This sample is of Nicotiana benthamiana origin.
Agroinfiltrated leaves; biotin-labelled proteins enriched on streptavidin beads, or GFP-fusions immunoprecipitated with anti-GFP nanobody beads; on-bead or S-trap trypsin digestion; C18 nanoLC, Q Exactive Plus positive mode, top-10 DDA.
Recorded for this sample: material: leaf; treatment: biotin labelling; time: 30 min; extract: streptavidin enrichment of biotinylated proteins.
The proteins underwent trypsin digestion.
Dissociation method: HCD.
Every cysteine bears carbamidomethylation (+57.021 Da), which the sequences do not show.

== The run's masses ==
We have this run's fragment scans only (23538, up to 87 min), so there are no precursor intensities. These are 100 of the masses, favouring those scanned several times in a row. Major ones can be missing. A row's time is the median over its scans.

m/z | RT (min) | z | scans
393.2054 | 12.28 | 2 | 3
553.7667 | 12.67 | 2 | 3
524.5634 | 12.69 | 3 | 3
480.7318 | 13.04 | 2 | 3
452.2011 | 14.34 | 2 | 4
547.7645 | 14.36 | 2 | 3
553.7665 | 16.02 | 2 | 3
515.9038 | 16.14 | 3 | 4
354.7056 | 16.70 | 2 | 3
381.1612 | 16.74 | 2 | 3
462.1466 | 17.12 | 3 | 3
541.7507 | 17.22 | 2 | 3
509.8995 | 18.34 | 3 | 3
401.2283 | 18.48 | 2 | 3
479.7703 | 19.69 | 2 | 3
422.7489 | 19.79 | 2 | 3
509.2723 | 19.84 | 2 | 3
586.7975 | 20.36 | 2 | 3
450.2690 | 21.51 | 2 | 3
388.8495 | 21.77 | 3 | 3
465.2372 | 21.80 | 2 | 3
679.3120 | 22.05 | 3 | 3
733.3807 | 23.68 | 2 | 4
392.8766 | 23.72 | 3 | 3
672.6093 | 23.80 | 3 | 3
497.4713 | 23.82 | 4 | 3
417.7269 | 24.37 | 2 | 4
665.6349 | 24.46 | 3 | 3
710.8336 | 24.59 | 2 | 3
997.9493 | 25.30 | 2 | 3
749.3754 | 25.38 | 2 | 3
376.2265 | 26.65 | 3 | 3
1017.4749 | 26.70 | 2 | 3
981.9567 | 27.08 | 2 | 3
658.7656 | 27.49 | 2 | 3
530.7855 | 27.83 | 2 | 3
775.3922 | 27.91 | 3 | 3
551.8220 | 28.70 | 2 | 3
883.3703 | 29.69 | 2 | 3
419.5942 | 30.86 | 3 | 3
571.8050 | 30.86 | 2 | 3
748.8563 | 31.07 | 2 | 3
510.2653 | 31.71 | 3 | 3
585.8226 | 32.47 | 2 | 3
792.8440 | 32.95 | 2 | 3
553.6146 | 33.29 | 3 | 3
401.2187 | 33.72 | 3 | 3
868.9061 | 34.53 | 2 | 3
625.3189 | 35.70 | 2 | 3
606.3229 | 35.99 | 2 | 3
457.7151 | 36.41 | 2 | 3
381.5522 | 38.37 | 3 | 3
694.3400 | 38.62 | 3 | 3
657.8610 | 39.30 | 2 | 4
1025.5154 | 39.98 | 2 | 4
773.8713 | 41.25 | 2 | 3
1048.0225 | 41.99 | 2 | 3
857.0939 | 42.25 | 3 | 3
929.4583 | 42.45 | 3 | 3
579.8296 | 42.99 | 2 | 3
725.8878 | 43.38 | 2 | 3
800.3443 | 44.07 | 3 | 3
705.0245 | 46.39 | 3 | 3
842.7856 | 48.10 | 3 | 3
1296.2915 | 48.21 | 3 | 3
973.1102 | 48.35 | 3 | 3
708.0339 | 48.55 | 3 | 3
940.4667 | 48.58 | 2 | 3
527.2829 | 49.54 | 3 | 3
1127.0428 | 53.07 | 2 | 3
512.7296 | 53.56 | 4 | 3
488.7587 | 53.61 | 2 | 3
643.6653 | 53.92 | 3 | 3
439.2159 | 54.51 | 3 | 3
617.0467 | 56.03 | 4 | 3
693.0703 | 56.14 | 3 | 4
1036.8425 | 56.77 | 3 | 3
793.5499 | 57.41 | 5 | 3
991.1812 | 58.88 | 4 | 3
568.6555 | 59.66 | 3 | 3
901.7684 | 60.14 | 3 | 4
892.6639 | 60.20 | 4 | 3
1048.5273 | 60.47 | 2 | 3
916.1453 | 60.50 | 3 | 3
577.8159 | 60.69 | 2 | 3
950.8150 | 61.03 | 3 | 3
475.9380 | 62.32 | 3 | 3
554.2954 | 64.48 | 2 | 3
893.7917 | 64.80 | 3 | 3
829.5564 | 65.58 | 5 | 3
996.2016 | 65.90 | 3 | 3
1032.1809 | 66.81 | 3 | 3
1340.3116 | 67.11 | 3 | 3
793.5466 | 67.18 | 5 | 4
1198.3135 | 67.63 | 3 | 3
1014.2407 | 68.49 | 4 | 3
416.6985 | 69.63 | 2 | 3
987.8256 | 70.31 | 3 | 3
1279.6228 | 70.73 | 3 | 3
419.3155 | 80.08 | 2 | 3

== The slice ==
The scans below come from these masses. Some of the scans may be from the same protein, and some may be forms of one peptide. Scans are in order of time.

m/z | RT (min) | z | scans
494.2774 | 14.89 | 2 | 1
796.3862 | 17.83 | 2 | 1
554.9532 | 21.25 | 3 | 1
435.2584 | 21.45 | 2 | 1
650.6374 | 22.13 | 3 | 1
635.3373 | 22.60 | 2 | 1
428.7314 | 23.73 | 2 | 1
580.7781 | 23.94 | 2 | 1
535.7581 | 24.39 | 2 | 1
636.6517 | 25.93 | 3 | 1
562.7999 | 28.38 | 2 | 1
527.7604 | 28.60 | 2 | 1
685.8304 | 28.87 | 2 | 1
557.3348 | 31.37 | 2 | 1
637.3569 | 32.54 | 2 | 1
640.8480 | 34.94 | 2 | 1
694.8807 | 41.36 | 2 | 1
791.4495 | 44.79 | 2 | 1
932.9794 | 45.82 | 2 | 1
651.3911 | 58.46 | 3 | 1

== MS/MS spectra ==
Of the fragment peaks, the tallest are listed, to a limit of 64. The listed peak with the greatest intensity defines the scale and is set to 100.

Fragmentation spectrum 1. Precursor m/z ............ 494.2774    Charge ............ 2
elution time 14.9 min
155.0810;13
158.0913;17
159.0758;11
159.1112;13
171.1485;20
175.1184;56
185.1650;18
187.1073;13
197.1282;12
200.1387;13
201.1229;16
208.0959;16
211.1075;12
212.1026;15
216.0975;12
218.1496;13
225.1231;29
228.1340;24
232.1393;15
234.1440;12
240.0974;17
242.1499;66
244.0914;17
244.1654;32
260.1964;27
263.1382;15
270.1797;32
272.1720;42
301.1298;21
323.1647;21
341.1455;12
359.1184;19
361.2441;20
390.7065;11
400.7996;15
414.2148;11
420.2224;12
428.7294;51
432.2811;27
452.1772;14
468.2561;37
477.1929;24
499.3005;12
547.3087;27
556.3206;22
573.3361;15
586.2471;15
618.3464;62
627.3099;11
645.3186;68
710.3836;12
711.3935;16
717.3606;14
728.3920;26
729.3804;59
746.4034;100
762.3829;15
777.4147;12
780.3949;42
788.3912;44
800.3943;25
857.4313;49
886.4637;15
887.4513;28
Peak assignments:
y2: 260.1964
y3: 361.2441
y4: 432.2811
y5: 547.3087
y6: 618.3464
y7: 746.4034
b2: 242.1499
b6: 627.3099
y7-H2O: 728.3920
y7-NH3: 729.3804
y8-NH3: 857.4313
y8-H2O(2+): 428.7294
b2-NH3: 225.1231
Ranked matches:
#1 LQQADATLK (prob. 0.99)

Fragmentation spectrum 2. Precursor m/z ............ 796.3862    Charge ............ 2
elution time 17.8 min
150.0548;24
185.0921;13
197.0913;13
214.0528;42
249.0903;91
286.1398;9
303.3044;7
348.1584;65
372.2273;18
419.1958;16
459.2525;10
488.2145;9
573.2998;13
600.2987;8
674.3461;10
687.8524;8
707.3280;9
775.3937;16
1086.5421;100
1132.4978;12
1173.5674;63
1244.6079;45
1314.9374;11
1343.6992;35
Peak assignments:
y4: 372.2273
y5: 459.2525
y6: 573.2998
y7: 674.3461
y8: 775.3937
y11: 1086.5421
y12: 1173.5674
y13: 1244.6079
b2: 249.0903
b3: 348.1584
b4: 419.1958
b2-CH4SO: 185.0921
b5-H2O: 488.2145
Ranked matches:
#1 TM(+15.99)VASPDVTTNSPAGK (prob. 0.99)

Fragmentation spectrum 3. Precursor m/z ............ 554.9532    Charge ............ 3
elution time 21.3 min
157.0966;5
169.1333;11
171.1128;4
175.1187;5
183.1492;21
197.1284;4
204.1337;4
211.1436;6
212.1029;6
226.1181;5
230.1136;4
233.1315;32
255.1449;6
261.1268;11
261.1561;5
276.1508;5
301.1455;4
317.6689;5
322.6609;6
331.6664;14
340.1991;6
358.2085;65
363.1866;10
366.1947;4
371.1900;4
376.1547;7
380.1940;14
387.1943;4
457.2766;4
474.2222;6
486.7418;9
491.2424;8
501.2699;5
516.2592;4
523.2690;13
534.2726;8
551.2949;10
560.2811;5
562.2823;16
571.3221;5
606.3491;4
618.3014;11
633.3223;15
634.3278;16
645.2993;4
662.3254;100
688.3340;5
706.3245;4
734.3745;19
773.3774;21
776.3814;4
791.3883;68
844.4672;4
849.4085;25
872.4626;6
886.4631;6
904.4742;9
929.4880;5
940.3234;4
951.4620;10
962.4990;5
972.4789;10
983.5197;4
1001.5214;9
Peak assignments:
y3: 363.1866
y4: 491.2424
y5: 562.2823
y6: 633.3223
y7: 734.3745
y8: 791.3883
y9: 904.4742
y10: 1001.5214
y10(2+): 501.2699
b4: 534.2726
b5: 662.3254
b5(2+): 331.6664
b6(2+): 380.1940
b7: 872.4626
b8: 929.4880
b10(2+): 551.2949
y4-NH3: 474.2222
y8-H2O: 773.3774
y8-H2O(2+): 387.1943
y9-H2O: 886.4631
y10-H2O: 983.5197
b4-H2O: 516.2592
b5-NH3: 645.2993
b5-H2O(2+): 322.6609
b6-H2O(2+): 371.1900
a5: 634.3278
a7: 844.4672
internal LG: 171.1128
internal PL-CO: 183.1492
internal PL: 211.1436
internal TQ-H2O: 212.1029
internal QP: 226.1181
internal TQ: 230.1136
Ranked matches:
#1 FRETQPLGTAAQTDK (prob. 0.99)

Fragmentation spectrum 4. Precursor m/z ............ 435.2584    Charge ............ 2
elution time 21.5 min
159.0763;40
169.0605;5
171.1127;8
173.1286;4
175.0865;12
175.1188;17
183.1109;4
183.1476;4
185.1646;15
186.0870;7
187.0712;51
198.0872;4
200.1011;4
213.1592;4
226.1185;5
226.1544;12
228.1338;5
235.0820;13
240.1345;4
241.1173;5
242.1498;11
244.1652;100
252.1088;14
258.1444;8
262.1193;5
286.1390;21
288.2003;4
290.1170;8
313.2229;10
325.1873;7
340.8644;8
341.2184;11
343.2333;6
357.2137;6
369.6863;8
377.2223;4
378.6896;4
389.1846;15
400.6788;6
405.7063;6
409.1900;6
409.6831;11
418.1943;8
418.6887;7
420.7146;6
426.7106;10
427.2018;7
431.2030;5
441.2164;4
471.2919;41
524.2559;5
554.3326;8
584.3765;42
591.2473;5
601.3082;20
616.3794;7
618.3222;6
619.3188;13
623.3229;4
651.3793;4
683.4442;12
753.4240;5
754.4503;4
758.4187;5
Peak assignments:
y2: 244.1652
y3: 343.2333
y5: 471.2919
y6: 584.3765
y7: 683.4442
b2: 187.0712
b3: 286.1390
y2-H2O: 226.1544
b2-H2O: 169.0605
a2: 159.0763
a3: 258.1444
internal AV: 171.1127
internal VI-CO: 185.1646
internal VI: 213.1592
internal GAV: 228.1338
internal IGA: 242.1498
internal GAVP: 325.1873
internal AVIG: 341.2184
Ranked matches:
#1 DAVIGAVPK (prob. 0.99)

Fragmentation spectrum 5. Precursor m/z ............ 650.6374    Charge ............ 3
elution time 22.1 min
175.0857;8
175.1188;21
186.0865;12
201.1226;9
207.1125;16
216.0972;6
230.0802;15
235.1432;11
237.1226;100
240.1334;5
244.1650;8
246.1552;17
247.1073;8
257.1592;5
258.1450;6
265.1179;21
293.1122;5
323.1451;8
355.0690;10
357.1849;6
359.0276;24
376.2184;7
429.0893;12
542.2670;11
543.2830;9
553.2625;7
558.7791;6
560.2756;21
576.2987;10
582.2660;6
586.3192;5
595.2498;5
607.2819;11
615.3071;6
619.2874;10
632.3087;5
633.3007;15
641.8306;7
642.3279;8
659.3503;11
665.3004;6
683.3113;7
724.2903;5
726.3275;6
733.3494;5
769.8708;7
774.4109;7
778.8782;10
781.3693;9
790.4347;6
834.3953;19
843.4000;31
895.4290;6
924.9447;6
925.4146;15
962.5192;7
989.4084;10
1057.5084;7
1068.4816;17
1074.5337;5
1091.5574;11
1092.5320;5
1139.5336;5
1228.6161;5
Peak assignments:
y3: 376.2184
y5: 576.2987
y7: 790.4347
y9: 962.5192
y10: 1091.5574
y11: 1228.6161
y14(2+): 778.8782
y15(2+): 843.4000
y16(2+): 924.9447
b2: 265.1179
y2-H2O: 257.1592
y2-NH3: 258.1450
y10-NH3: 1074.5337
y14-H2O(2+): 769.8708
y15-H2O(2+): 834.3953
b2-H2O: 247.1073
a2: 237.1226
Ranked matches:
#1 TYEEQAHETATLAETQK (prob. 0.90)

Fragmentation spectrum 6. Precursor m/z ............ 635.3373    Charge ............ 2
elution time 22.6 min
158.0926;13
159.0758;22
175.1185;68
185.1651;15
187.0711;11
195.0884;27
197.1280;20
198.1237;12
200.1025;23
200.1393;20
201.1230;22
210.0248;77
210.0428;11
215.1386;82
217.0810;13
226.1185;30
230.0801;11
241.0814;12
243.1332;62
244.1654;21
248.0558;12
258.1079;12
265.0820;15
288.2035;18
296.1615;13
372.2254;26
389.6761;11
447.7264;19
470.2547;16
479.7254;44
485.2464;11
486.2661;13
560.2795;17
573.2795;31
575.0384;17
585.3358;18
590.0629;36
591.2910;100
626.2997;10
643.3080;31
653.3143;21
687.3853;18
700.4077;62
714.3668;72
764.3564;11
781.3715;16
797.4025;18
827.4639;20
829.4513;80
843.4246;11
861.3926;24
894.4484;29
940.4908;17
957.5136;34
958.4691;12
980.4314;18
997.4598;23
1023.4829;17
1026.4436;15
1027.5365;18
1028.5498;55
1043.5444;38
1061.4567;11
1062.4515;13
Peak assignments:
y3: 372.2254
y4: 486.2661
y5: 585.3358
y6: 714.3668
y7: 827.4639
y9: 1027.5365
b2: 243.1332
a2: 215.1386
Ranked matches:
#1 LEEALEVNPQK (prob. 0.99)

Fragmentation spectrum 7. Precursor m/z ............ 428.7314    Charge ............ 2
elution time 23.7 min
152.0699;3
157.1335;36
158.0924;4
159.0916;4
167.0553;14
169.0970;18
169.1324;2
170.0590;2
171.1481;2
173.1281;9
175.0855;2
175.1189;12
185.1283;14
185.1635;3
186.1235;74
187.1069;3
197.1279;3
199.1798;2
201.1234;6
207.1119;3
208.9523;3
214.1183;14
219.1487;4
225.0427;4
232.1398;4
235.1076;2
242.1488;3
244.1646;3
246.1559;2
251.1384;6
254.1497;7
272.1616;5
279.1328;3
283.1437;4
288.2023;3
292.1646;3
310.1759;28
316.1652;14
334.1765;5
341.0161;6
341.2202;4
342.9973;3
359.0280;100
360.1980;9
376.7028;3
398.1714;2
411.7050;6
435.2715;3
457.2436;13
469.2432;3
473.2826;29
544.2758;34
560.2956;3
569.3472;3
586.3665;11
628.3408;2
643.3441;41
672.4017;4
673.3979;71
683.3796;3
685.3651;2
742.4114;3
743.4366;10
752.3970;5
Peak assignments:
y2: 310.1759
y3: 457.2436
y4: 544.2758
y5: 643.3441
y6: 742.4114
b2: 214.1183
y2-H2O: 292.1646
a2: 186.1235
internal VSF-H2O: 316.1652
internal VSF: 334.1765
internal SFY: 398.1714
Ranked matches:
#1 NVVSFYK (prob. 0.99)

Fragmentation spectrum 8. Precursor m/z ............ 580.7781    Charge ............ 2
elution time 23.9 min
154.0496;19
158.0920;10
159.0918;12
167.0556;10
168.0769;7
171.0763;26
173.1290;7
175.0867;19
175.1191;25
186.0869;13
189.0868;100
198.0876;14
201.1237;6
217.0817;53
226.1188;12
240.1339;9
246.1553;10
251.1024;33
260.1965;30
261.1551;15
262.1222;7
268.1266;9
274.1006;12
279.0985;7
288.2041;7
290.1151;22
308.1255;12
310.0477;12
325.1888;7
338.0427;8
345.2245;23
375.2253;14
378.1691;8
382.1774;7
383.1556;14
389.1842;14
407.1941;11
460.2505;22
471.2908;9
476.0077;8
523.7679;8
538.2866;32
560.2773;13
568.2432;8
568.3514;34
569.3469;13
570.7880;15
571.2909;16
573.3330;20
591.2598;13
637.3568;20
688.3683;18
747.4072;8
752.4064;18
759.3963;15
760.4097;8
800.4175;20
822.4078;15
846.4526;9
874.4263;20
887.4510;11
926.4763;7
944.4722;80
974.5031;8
Peak assignments:
y2: 260.1965
y3: 375.2253
y4: 538.2866
y5: 637.3568
y6: 800.4175
y7: 887.4510
y8: 944.4722
b2: 217.0817
b3: 274.1006
a2: 189.0868
internal GSY-H2O: 290.1151
internal GSY: 308.1255
internal GSYV: 407.1941
Ranked matches:
#1 SEGSYVYDIK (prob. 0.99)

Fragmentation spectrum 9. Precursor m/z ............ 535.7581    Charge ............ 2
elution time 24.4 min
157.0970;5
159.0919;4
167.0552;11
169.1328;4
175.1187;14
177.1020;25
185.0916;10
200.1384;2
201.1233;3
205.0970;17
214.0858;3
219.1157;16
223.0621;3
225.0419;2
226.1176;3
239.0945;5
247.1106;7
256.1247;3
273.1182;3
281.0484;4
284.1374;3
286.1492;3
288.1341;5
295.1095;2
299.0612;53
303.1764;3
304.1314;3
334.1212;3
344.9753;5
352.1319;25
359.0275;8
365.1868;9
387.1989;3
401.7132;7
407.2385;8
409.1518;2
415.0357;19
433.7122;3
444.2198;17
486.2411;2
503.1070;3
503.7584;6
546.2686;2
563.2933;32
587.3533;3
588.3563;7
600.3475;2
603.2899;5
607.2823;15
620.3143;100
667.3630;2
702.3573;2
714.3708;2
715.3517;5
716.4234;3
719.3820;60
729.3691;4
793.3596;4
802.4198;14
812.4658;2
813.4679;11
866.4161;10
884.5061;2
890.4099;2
Peak assignments:
y1: 175.1187
y2: 303.1764
y4: 563.2933
y5: 620.3143
y6: 719.3820
y7: 866.4161
y7(2+): 433.7122
b2: 205.0970
b3: 352.1319
y2-NH3: 286.1492
y4-NH3: 546.2686
y5-NH3: 603.2899
y6-NH3: 702.3573
y7-CH4SO: 802.4198
y7-CH4SO(2+): 401.7132
b3-CH4SO: 288.1341
b3-H2O: 334.1212
b4-CH4SO: 387.1989
b5-CH4SO: 444.2198
a2: 177.1020
p-CH4SO(2+): 503.7584
internal VG: 157.0970
internal M(+15.99)V-CO: 219.1157
internal M(+15.99)V: 247.1106
internal FM(+15.99): 295.1095
internal M(+15.99)VG: 304.1314
Ranked matches:
#1 GFM(+15.99)VGPYQR (prob. 0.99)

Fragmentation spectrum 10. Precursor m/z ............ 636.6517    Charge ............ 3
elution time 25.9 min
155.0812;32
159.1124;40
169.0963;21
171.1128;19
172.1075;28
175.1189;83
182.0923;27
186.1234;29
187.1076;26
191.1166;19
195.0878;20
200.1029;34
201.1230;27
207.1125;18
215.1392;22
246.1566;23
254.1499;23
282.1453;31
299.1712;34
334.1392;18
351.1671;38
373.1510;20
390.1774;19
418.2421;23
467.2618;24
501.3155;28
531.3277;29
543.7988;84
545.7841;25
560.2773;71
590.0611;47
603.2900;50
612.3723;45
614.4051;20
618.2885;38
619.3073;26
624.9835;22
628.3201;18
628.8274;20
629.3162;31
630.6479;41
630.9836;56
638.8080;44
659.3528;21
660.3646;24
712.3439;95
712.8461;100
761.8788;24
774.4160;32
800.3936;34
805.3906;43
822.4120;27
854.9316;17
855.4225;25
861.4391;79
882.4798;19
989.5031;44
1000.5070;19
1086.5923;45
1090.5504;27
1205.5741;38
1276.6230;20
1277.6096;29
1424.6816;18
Peak assignments:
y1: 175.1189
y3: 418.2421
y4: 531.3277
y5: 660.3646
y6: 774.4160
y7: 861.4391
y8: 989.5031
y9: 1090.5504
y9(2+): 545.7841
y10: 1205.5741
y10(2+): 603.2900
y11: 1276.6230
y11(2+): 638.8080
y12(2+): 712.3439
y13(2+): 761.8788
y14(2+): 805.3906
y15(2+): 854.9316
b2: 200.1029
b3: 299.1712
b2-H2O: 182.0923
b3-NH3: 282.1453
b5-H2O: 467.2618
b8-H2O: 800.3936
a2: 172.1075
p-H2O(3+): 630.6479
p-NH3(3+): 630.9836
internal VS-CO: 159.1124
internal VS-H2O: 169.0963
internal AV: 171.1128
internal VS: 187.1076
internal FAD: 334.1392
y12(2+)+i: 712.8461
Ranked matches:
#1 QAVSVFADTQSNEIKDR (prob. 0.99)

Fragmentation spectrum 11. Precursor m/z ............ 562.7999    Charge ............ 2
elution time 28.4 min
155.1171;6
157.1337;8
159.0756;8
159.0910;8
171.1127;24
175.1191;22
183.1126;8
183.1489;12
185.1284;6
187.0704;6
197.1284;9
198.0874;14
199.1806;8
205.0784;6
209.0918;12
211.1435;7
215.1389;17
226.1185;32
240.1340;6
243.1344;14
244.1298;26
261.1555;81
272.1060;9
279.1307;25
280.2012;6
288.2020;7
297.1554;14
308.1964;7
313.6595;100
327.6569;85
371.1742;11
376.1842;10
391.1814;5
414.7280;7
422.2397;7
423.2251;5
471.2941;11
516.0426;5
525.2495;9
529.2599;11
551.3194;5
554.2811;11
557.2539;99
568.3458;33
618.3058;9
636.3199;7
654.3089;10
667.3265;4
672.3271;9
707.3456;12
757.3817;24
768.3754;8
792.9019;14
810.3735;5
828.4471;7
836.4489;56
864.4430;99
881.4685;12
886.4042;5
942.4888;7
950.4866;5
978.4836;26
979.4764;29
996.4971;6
Peak assignments:
y3: 391.1814
y5: 667.3265
y6: 768.3754
y7: 881.4685
b2: 243.1344
y6-NH3(2+): 376.1842
y7-NH3: 864.4430
a2: 215.1389
Ranked matches:
#1 LEITYIDEK at M+1 (prob. 0.60)
#2 LFLDM(+15.99)RWK (prob. 0.05)
More than one peptide fits the precursor and some of the fragments.

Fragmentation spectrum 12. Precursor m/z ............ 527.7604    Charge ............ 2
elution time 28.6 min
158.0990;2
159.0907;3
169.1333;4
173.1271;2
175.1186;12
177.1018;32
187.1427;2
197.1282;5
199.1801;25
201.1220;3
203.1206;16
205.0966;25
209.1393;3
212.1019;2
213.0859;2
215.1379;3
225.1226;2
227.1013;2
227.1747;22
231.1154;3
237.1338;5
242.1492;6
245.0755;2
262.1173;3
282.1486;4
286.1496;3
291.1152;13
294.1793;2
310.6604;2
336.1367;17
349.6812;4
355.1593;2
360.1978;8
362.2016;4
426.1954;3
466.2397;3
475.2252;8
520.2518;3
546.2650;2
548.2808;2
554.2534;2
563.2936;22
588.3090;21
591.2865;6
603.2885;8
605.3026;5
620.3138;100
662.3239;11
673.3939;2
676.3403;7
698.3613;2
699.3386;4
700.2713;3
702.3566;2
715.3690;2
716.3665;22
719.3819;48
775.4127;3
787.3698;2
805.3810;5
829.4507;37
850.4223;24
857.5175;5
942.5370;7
Against scan 9, this peptide measures about 16.00 Da lighter. Shared peaks include that scan's b2, y1, y4, y5 and y6. Moved by the same mass: scan 9's b3 to 336.1367, y7 to 850.4223.
Peak assignments:
y1: 175.1186
y3: 466.2397
y4: 563.2936
y4(2+): 282.1486
y5: 620.3138
y5(2+): 310.6604
y6: 719.3819
y6(2+): 360.1978
y7: 850.4223
b2: 205.0966
b3: 336.1367
y2-NH3: 286.1496
y4-NH3: 546.2650
y5-NH3: 603.2885
y6-NH3: 702.3566
a2: 177.1018
internal MV-CO: 203.1206
internal MV: 231.1154
Ranked matches:
#1 GFMVGPYQR (prob. 0.99)
Probably mixed in: HVPEGAALEAGWNTK (3+, m/z 527.27): b2 237.1338, y3 362.2016, b5 520.2518, y4 548.2808, b6 591.2865, y5 605.3026, b7 662.3239, y6 676.3403, b8 775.4127, y7 805.3810

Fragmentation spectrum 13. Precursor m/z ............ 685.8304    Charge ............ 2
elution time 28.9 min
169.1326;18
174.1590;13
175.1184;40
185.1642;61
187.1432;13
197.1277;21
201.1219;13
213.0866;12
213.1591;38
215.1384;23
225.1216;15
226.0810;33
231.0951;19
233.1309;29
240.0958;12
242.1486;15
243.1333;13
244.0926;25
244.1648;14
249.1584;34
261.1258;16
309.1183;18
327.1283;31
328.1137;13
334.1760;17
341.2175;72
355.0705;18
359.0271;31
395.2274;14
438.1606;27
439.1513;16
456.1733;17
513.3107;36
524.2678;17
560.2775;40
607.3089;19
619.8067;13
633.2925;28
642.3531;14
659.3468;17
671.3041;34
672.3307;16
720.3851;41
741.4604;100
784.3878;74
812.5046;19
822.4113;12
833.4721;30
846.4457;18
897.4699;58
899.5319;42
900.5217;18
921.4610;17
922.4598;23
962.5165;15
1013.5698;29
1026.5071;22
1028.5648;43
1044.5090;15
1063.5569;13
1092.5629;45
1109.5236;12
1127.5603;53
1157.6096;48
Peak assignments:
y3: 395.2274
y4: 524.2678
y5: 671.3041
y6: 784.3878
y7: 897.4699
y8: 1026.5071
y9: 1127.5603
b2: 244.0926
y5-CH4SO: 607.3089
y6-CH4SO: 720.3851
y7-CH4SO: 833.4721
y8-CH4SO: 962.5165
y9-CH4SO: 1063.5569
b2-H2O: 226.0810
b3-H2O: 327.1283
b3-NH3: 328.1137
b4-H2O: 456.1733
Ranked matches:
#1 ENTEIIM(+15.99)ETFK (prob. 0.99)

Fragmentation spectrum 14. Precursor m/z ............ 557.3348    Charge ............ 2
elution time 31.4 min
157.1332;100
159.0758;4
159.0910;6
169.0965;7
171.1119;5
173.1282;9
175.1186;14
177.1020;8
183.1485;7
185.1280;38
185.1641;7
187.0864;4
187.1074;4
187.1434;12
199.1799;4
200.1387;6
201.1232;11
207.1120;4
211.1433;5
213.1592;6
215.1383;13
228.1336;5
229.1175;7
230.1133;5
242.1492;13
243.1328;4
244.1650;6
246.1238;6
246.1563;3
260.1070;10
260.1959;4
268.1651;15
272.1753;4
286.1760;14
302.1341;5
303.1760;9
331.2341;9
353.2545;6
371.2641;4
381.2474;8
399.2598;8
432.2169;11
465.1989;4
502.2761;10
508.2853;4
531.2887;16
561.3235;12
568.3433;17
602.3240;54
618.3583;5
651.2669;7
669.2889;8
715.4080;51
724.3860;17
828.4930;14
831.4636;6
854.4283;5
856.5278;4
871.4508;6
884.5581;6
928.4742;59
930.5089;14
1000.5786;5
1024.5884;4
Peak assignments:
y1: 175.1186
y2: 246.1563
y3: 303.1760
y4: 432.2169
y5: 531.2887
y6: 602.3240
y7: 715.4080
y8: 828.4930
y10: 1000.5786
b2: 185.1280
b3: 286.1760
b4: 399.2598
b3-H2O: 268.1651
b4-H2O: 381.2474
a2: 157.1332
a4: 371.2641
internal AV: 171.1119
internal TL-CO: 187.1434
internal VE-CO: 201.1232
internal TL: 215.1383
internal VE: 229.1175
Ranked matches:
#1 LATLLAVEGAR (prob. 0.99)
Probably mixed in: AIGFYTEAIK (2+, m/z 556.80): b3 242.1492, y2 260.1959, y3 331.2341, y5 561.3235, y6 724.3860, y7 871.4508, y8 928.4742

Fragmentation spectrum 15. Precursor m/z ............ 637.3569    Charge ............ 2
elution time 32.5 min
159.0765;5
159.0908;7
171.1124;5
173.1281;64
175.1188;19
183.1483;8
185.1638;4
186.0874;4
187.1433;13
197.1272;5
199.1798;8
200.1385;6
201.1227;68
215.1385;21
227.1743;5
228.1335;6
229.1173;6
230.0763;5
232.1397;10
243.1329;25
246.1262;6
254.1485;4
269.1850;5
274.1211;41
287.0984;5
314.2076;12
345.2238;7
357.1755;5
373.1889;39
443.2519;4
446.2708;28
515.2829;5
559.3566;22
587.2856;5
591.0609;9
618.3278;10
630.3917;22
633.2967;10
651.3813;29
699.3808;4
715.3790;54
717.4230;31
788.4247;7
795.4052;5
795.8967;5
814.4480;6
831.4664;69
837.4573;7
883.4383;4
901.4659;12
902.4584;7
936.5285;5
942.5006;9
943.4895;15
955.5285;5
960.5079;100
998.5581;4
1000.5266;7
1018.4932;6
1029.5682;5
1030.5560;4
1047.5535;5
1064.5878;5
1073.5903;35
Peak assignments:
y1: 175.1188
y2: 232.1397
y3: 345.2238
y4: 446.2708
y5: 559.3566
y6: 630.3917
y7: 717.4230
y8: 831.4664
y9: 960.5079
y10: 1073.5903
b2: 201.1227
b3: 314.2076
b4: 443.2519
y9-H2O: 942.5006
y9-NH3: 943.4895
a2: 173.1281
internal SA: 159.0765
internal LG: 171.1124
internal IT-CO: 187.1433
internal IT-H2O: 197.1272
internal LI-CO: 199.1798
internal IT: 215.1385
internal LI: 227.1743
internal IE: 243.1329
internal IEN: 357.1755
Ranked matches:
#1 SLIENSAITLGR (prob. 0.99)

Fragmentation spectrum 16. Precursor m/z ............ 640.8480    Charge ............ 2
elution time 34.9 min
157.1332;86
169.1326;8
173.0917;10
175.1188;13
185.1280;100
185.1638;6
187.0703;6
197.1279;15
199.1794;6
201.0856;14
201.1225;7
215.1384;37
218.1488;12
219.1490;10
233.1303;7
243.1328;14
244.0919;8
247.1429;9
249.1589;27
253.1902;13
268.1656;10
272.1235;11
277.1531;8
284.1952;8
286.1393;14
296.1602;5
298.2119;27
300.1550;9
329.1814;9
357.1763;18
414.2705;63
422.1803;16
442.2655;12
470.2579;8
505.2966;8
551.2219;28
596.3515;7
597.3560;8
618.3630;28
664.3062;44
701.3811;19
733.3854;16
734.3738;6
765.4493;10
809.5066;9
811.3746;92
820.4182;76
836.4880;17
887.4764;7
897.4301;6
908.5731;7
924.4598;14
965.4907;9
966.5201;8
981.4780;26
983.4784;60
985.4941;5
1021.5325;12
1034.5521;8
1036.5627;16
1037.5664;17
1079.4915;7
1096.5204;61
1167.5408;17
Peak assignments:
y2: 218.1488
y4: 414.2705
y6: 618.3630
y7: 733.3854
y8: 820.4182
y9: 983.4784
b2: 185.1280
b3: 298.2119
y2-NH3: 201.1225
a2: 157.1332
internal PVA: 268.1656
Ranked matches:
#1 ALLYSDGFPVAK (prob. 0.99)

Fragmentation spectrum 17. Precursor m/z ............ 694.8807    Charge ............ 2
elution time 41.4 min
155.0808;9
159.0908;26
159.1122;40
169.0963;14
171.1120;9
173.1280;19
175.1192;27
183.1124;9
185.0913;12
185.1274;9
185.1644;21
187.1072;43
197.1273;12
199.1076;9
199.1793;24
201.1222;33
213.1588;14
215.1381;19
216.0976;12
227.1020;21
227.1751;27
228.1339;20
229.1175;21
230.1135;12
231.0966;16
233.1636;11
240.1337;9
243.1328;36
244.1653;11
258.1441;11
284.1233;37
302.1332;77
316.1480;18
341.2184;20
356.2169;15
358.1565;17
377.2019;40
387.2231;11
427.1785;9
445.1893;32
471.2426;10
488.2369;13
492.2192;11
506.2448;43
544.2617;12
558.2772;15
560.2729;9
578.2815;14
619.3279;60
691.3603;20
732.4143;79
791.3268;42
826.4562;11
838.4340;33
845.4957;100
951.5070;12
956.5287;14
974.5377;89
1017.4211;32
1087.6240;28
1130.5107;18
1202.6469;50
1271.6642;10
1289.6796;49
Peak assignments:
y3: 377.2019
y4: 506.2448
y5: 619.3279
y6: 732.4143
y7: 845.4957
y8: 974.5377
y9: 1087.6240
y10: 1202.6469
y11: 1289.6796
b2: 187.1072
b3: 302.1332
b5: 544.2617
y2-H2O: 258.1441
y4-H2O: 488.2369
y8-H2O: 956.5287
y11-H2O: 1271.6642
b2-H2O: 169.0963
b3-H2O: 284.1233
a2: 159.1122
internal LL-CO: 199.1793
internal DL-CO: 201.1222
internal LE-CO: 215.1381
internal LL: 227.1751
internal DL: 229.1175
internal ET: 231.0966
internal LE: 243.1328
internal SDL: 316.1480
internal LEL: 356.2169
internal SDLE: 445.1893
internal DLEL: 471.2426
Ranked matches:
#1 VSDLELLLETEK (prob. 0.99)

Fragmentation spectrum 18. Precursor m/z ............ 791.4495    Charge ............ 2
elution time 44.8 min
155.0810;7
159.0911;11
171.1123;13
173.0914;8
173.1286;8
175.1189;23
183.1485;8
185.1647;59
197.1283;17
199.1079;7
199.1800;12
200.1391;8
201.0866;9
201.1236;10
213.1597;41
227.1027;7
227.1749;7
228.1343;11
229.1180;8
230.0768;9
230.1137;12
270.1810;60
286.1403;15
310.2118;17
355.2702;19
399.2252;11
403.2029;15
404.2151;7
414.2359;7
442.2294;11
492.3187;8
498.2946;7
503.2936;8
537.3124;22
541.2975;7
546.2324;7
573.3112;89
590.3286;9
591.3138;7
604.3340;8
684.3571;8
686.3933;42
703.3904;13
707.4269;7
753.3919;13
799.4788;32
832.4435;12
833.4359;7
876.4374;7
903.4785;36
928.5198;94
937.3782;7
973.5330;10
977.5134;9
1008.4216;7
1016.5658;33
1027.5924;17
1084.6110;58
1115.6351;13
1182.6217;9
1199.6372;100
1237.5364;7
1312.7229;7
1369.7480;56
Peak assignments:
y1: 175.1189
y3: 403.2029
y5: 573.3112
y6: 686.3933
y7: 799.4788
y8: 928.5198
y9: 1027.5924
y10: 1084.6110
y11: 1199.6372
y12: 1312.7229
y13: 1369.7480
b2: 213.1597
b3: 270.1810
b5: 498.2946
y11-NH3: 1182.6217
y11-H2O(2+): 591.3138
a2: 185.1647
internal LG: 171.1123
internal LI-CO: 199.1800
internal IN-CO: 200.1391
internal ID-CO: 201.1236
internal LI: 227.1749
internal IN: 228.1343
internal ID: 229.1180
internal GID: 286.1403
internal LGID: 399.2252
Ranked matches:
#1 VLGIDGVELIGINNR (prob. 0.99)

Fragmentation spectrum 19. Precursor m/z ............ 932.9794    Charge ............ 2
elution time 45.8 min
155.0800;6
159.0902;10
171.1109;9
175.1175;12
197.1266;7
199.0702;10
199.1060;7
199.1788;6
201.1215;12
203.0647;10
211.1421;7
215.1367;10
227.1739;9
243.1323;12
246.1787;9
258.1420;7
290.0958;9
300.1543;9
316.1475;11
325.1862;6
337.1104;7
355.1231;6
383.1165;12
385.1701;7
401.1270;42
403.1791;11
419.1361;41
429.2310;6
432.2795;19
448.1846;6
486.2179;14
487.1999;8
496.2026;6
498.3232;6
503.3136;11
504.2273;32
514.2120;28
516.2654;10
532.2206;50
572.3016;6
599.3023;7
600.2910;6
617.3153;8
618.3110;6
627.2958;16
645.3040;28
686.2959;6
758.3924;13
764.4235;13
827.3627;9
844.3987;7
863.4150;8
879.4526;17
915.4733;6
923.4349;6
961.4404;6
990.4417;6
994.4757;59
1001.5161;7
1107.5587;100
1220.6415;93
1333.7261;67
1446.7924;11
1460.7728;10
Peak assignments:
y2: 246.1787
y4: 432.2795
y5: 503.3136
y7: 764.4235
y8: 879.4526
y9: 994.4757
y10: 1107.5587
y11: 1220.6415
y12: 1333.7261
b4: 419.1361
b5: 532.2206
b6: 645.3040
b7: 758.3924
b2-H2O: 199.0702
b4-H2O: 401.1270
b5-H2O: 514.2120
b6-H2O: 627.2958
a5: 504.2273
internal II-CO: 199.1788
internal SD: 203.0647
internal II: 227.1739
internal ASV: 258.1420
internal SSD: 290.0958
internal SDI: 316.1475
internal SSDI: 403.1791
internal SDII: 429.2310
Ranked matches:
#1 ESSDIIILDDNFASVVK (prob. 0.99)

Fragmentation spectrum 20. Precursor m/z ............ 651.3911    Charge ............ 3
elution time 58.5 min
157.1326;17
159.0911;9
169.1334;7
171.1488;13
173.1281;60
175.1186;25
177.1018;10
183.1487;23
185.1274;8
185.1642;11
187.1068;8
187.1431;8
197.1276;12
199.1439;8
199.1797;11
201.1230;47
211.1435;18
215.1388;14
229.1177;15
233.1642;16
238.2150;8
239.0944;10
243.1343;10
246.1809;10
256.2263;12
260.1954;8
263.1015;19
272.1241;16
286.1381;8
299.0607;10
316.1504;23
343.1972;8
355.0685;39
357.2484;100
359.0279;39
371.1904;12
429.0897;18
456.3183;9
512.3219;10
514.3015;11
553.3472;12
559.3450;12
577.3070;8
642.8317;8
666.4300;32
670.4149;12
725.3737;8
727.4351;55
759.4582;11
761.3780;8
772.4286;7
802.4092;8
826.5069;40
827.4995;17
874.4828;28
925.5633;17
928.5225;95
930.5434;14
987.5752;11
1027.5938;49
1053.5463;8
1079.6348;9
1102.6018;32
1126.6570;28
Peak assignments:
y2: 260.1954
y3: 357.2484
y4: 456.3183
y6: 670.4149
y7: 727.4351
y8: 826.5069
y9: 925.5633
b5: 553.3472
b6: 666.4300
b8: 928.5225
b9: 1027.5938
b9(2+): 514.3015
b10: 1126.6570
b3-H2O(2+): 175.1186
internal VGD: 272.1241
internal VVGD: 371.1904
Ranked matches:
#1 RIPVSIFDVVVGDVVPLK (prob. 0.99)

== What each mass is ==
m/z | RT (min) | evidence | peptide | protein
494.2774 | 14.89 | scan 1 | LQQADATLK | LOW QUALITY PROTEIN: myosin heavy chain, cardiac muscle isoform (A0A1U7YLK7)
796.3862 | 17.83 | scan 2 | TM(+15.99)VASPDVTTNSPAGK | NADPH-protochlorophyllide oxidoreductase (A0A1U7WK94)
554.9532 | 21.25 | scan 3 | FRETQPLGTAAQTDK | Aquaporin PIP1-5 (A0A1U7WNC6)
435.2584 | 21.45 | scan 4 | DAVIGAVPK | Thioredoxin (A0A1U7XIN0)
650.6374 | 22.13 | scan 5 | TYEEQAHETATLAETQK | LOW QUALITY PROTEIN: myosin heavy chain, cardiac muscle isoform (A0A1U7YLK7)
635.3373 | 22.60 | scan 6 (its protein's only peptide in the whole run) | LEEALEVNPQK | Mitochondrial import receptor subunit TOM20-like (A0A1U7XGQ6) (rests on one peptide)
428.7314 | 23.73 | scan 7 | NVVSFYK | LL-diaminopimelate aminotransferase, chloroplastic (A0A1U7YA11)
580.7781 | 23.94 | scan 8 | SEGSYVYDIK | Gamma aminobutyrate transaminase 1, mitochondrial (A0A1U7Z232)
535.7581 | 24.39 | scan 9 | GFM(+15.99)VGPYQR | Aquaporin PIP1-5 (A0A1U7WNC6)
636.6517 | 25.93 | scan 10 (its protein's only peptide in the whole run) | QAVSVFADTQSNEIKDR | Beta-adaptin-like protein (A0A1U7XFI1) (rests on one peptide)
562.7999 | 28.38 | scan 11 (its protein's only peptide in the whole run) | LEITYIDEK at M+1 (uncertain) | Probable plastid-lipid-associated protein 8, chloroplastic (A0A1U7VDI0), if the peptide is right (rests on one peptide)
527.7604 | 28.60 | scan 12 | GFMVGPYQR | Aquaporin PIP1-5 (A0A1U7WNC6)
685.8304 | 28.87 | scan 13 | ENTEIIM(+15.99)ETFK | LL-diaminopimelate aminotransferase, chloroplastic (A0A1U7YA11)
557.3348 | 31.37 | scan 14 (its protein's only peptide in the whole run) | LATLLAVEGAR | Uncharacterized protein LOC104219361 (A0A1U7VPL1) (rests on one peptide)
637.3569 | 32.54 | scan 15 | SLIENSAITLGR | Transportin-1 (A0A1U7XLA3)
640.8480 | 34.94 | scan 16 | ALLYSDGFPVAK | LL-diaminopimelate aminotransferase, chloroplastic (A0A1U7YA11)
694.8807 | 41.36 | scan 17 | VSDLELLLETEK | LOW QUALITY PROTEIN: myosin heavy chain, cardiac muscle isoform (A0A1U7YLK7)
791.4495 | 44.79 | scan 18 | VLGIDGVELIGINNR | indole-3-glycerol-phosphate synthase (A0A1U7Y9N8)
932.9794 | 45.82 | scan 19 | ESSDIIILDDNFASVVK | Calcium-transporting ATPase (A0A1U7UM27)
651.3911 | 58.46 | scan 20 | RIPVSIFDVVVGDVVPLK | Calcium-transporting ATPase (A0A1U7UM27)

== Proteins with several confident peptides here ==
- Scans 1, 5 and 17: 3 peptides of LOW QUALITY PROTEIN: myosin heavy chain, cardiac muscle isoform (LOC104250097, A0A1U7YLK7, Nicotiana sylvestris). These scans cover residues 633-644, 996-1012 and 1233-1241 of its 1315 residues.
- Scans 3, 9 and 12: 2 peptides of Aquaporin PIP1-5 (LOC104229197, A0A1U7WNC6, Nicotiana sylvestris). These scans cover residues 16-30 and 153-161 of its 287 residues.
- Scans 7, 13 and 16: 3 peptides of LL-diaminopimelate aminotransferase, chloroplastic (LOC104245927, A0A1U7YA11, Nicotiana sylvestris). These scans cover residues 321-332 and 367-384 of its 460 residues.
- Scans 19 and 20: 2 peptides of Calcium-transporting ATPase (LOC104210132, A0A1U7UM27, Nicotiana sylvestris). These scans cover residues 280-297 and 829-845 of its 1087 residues.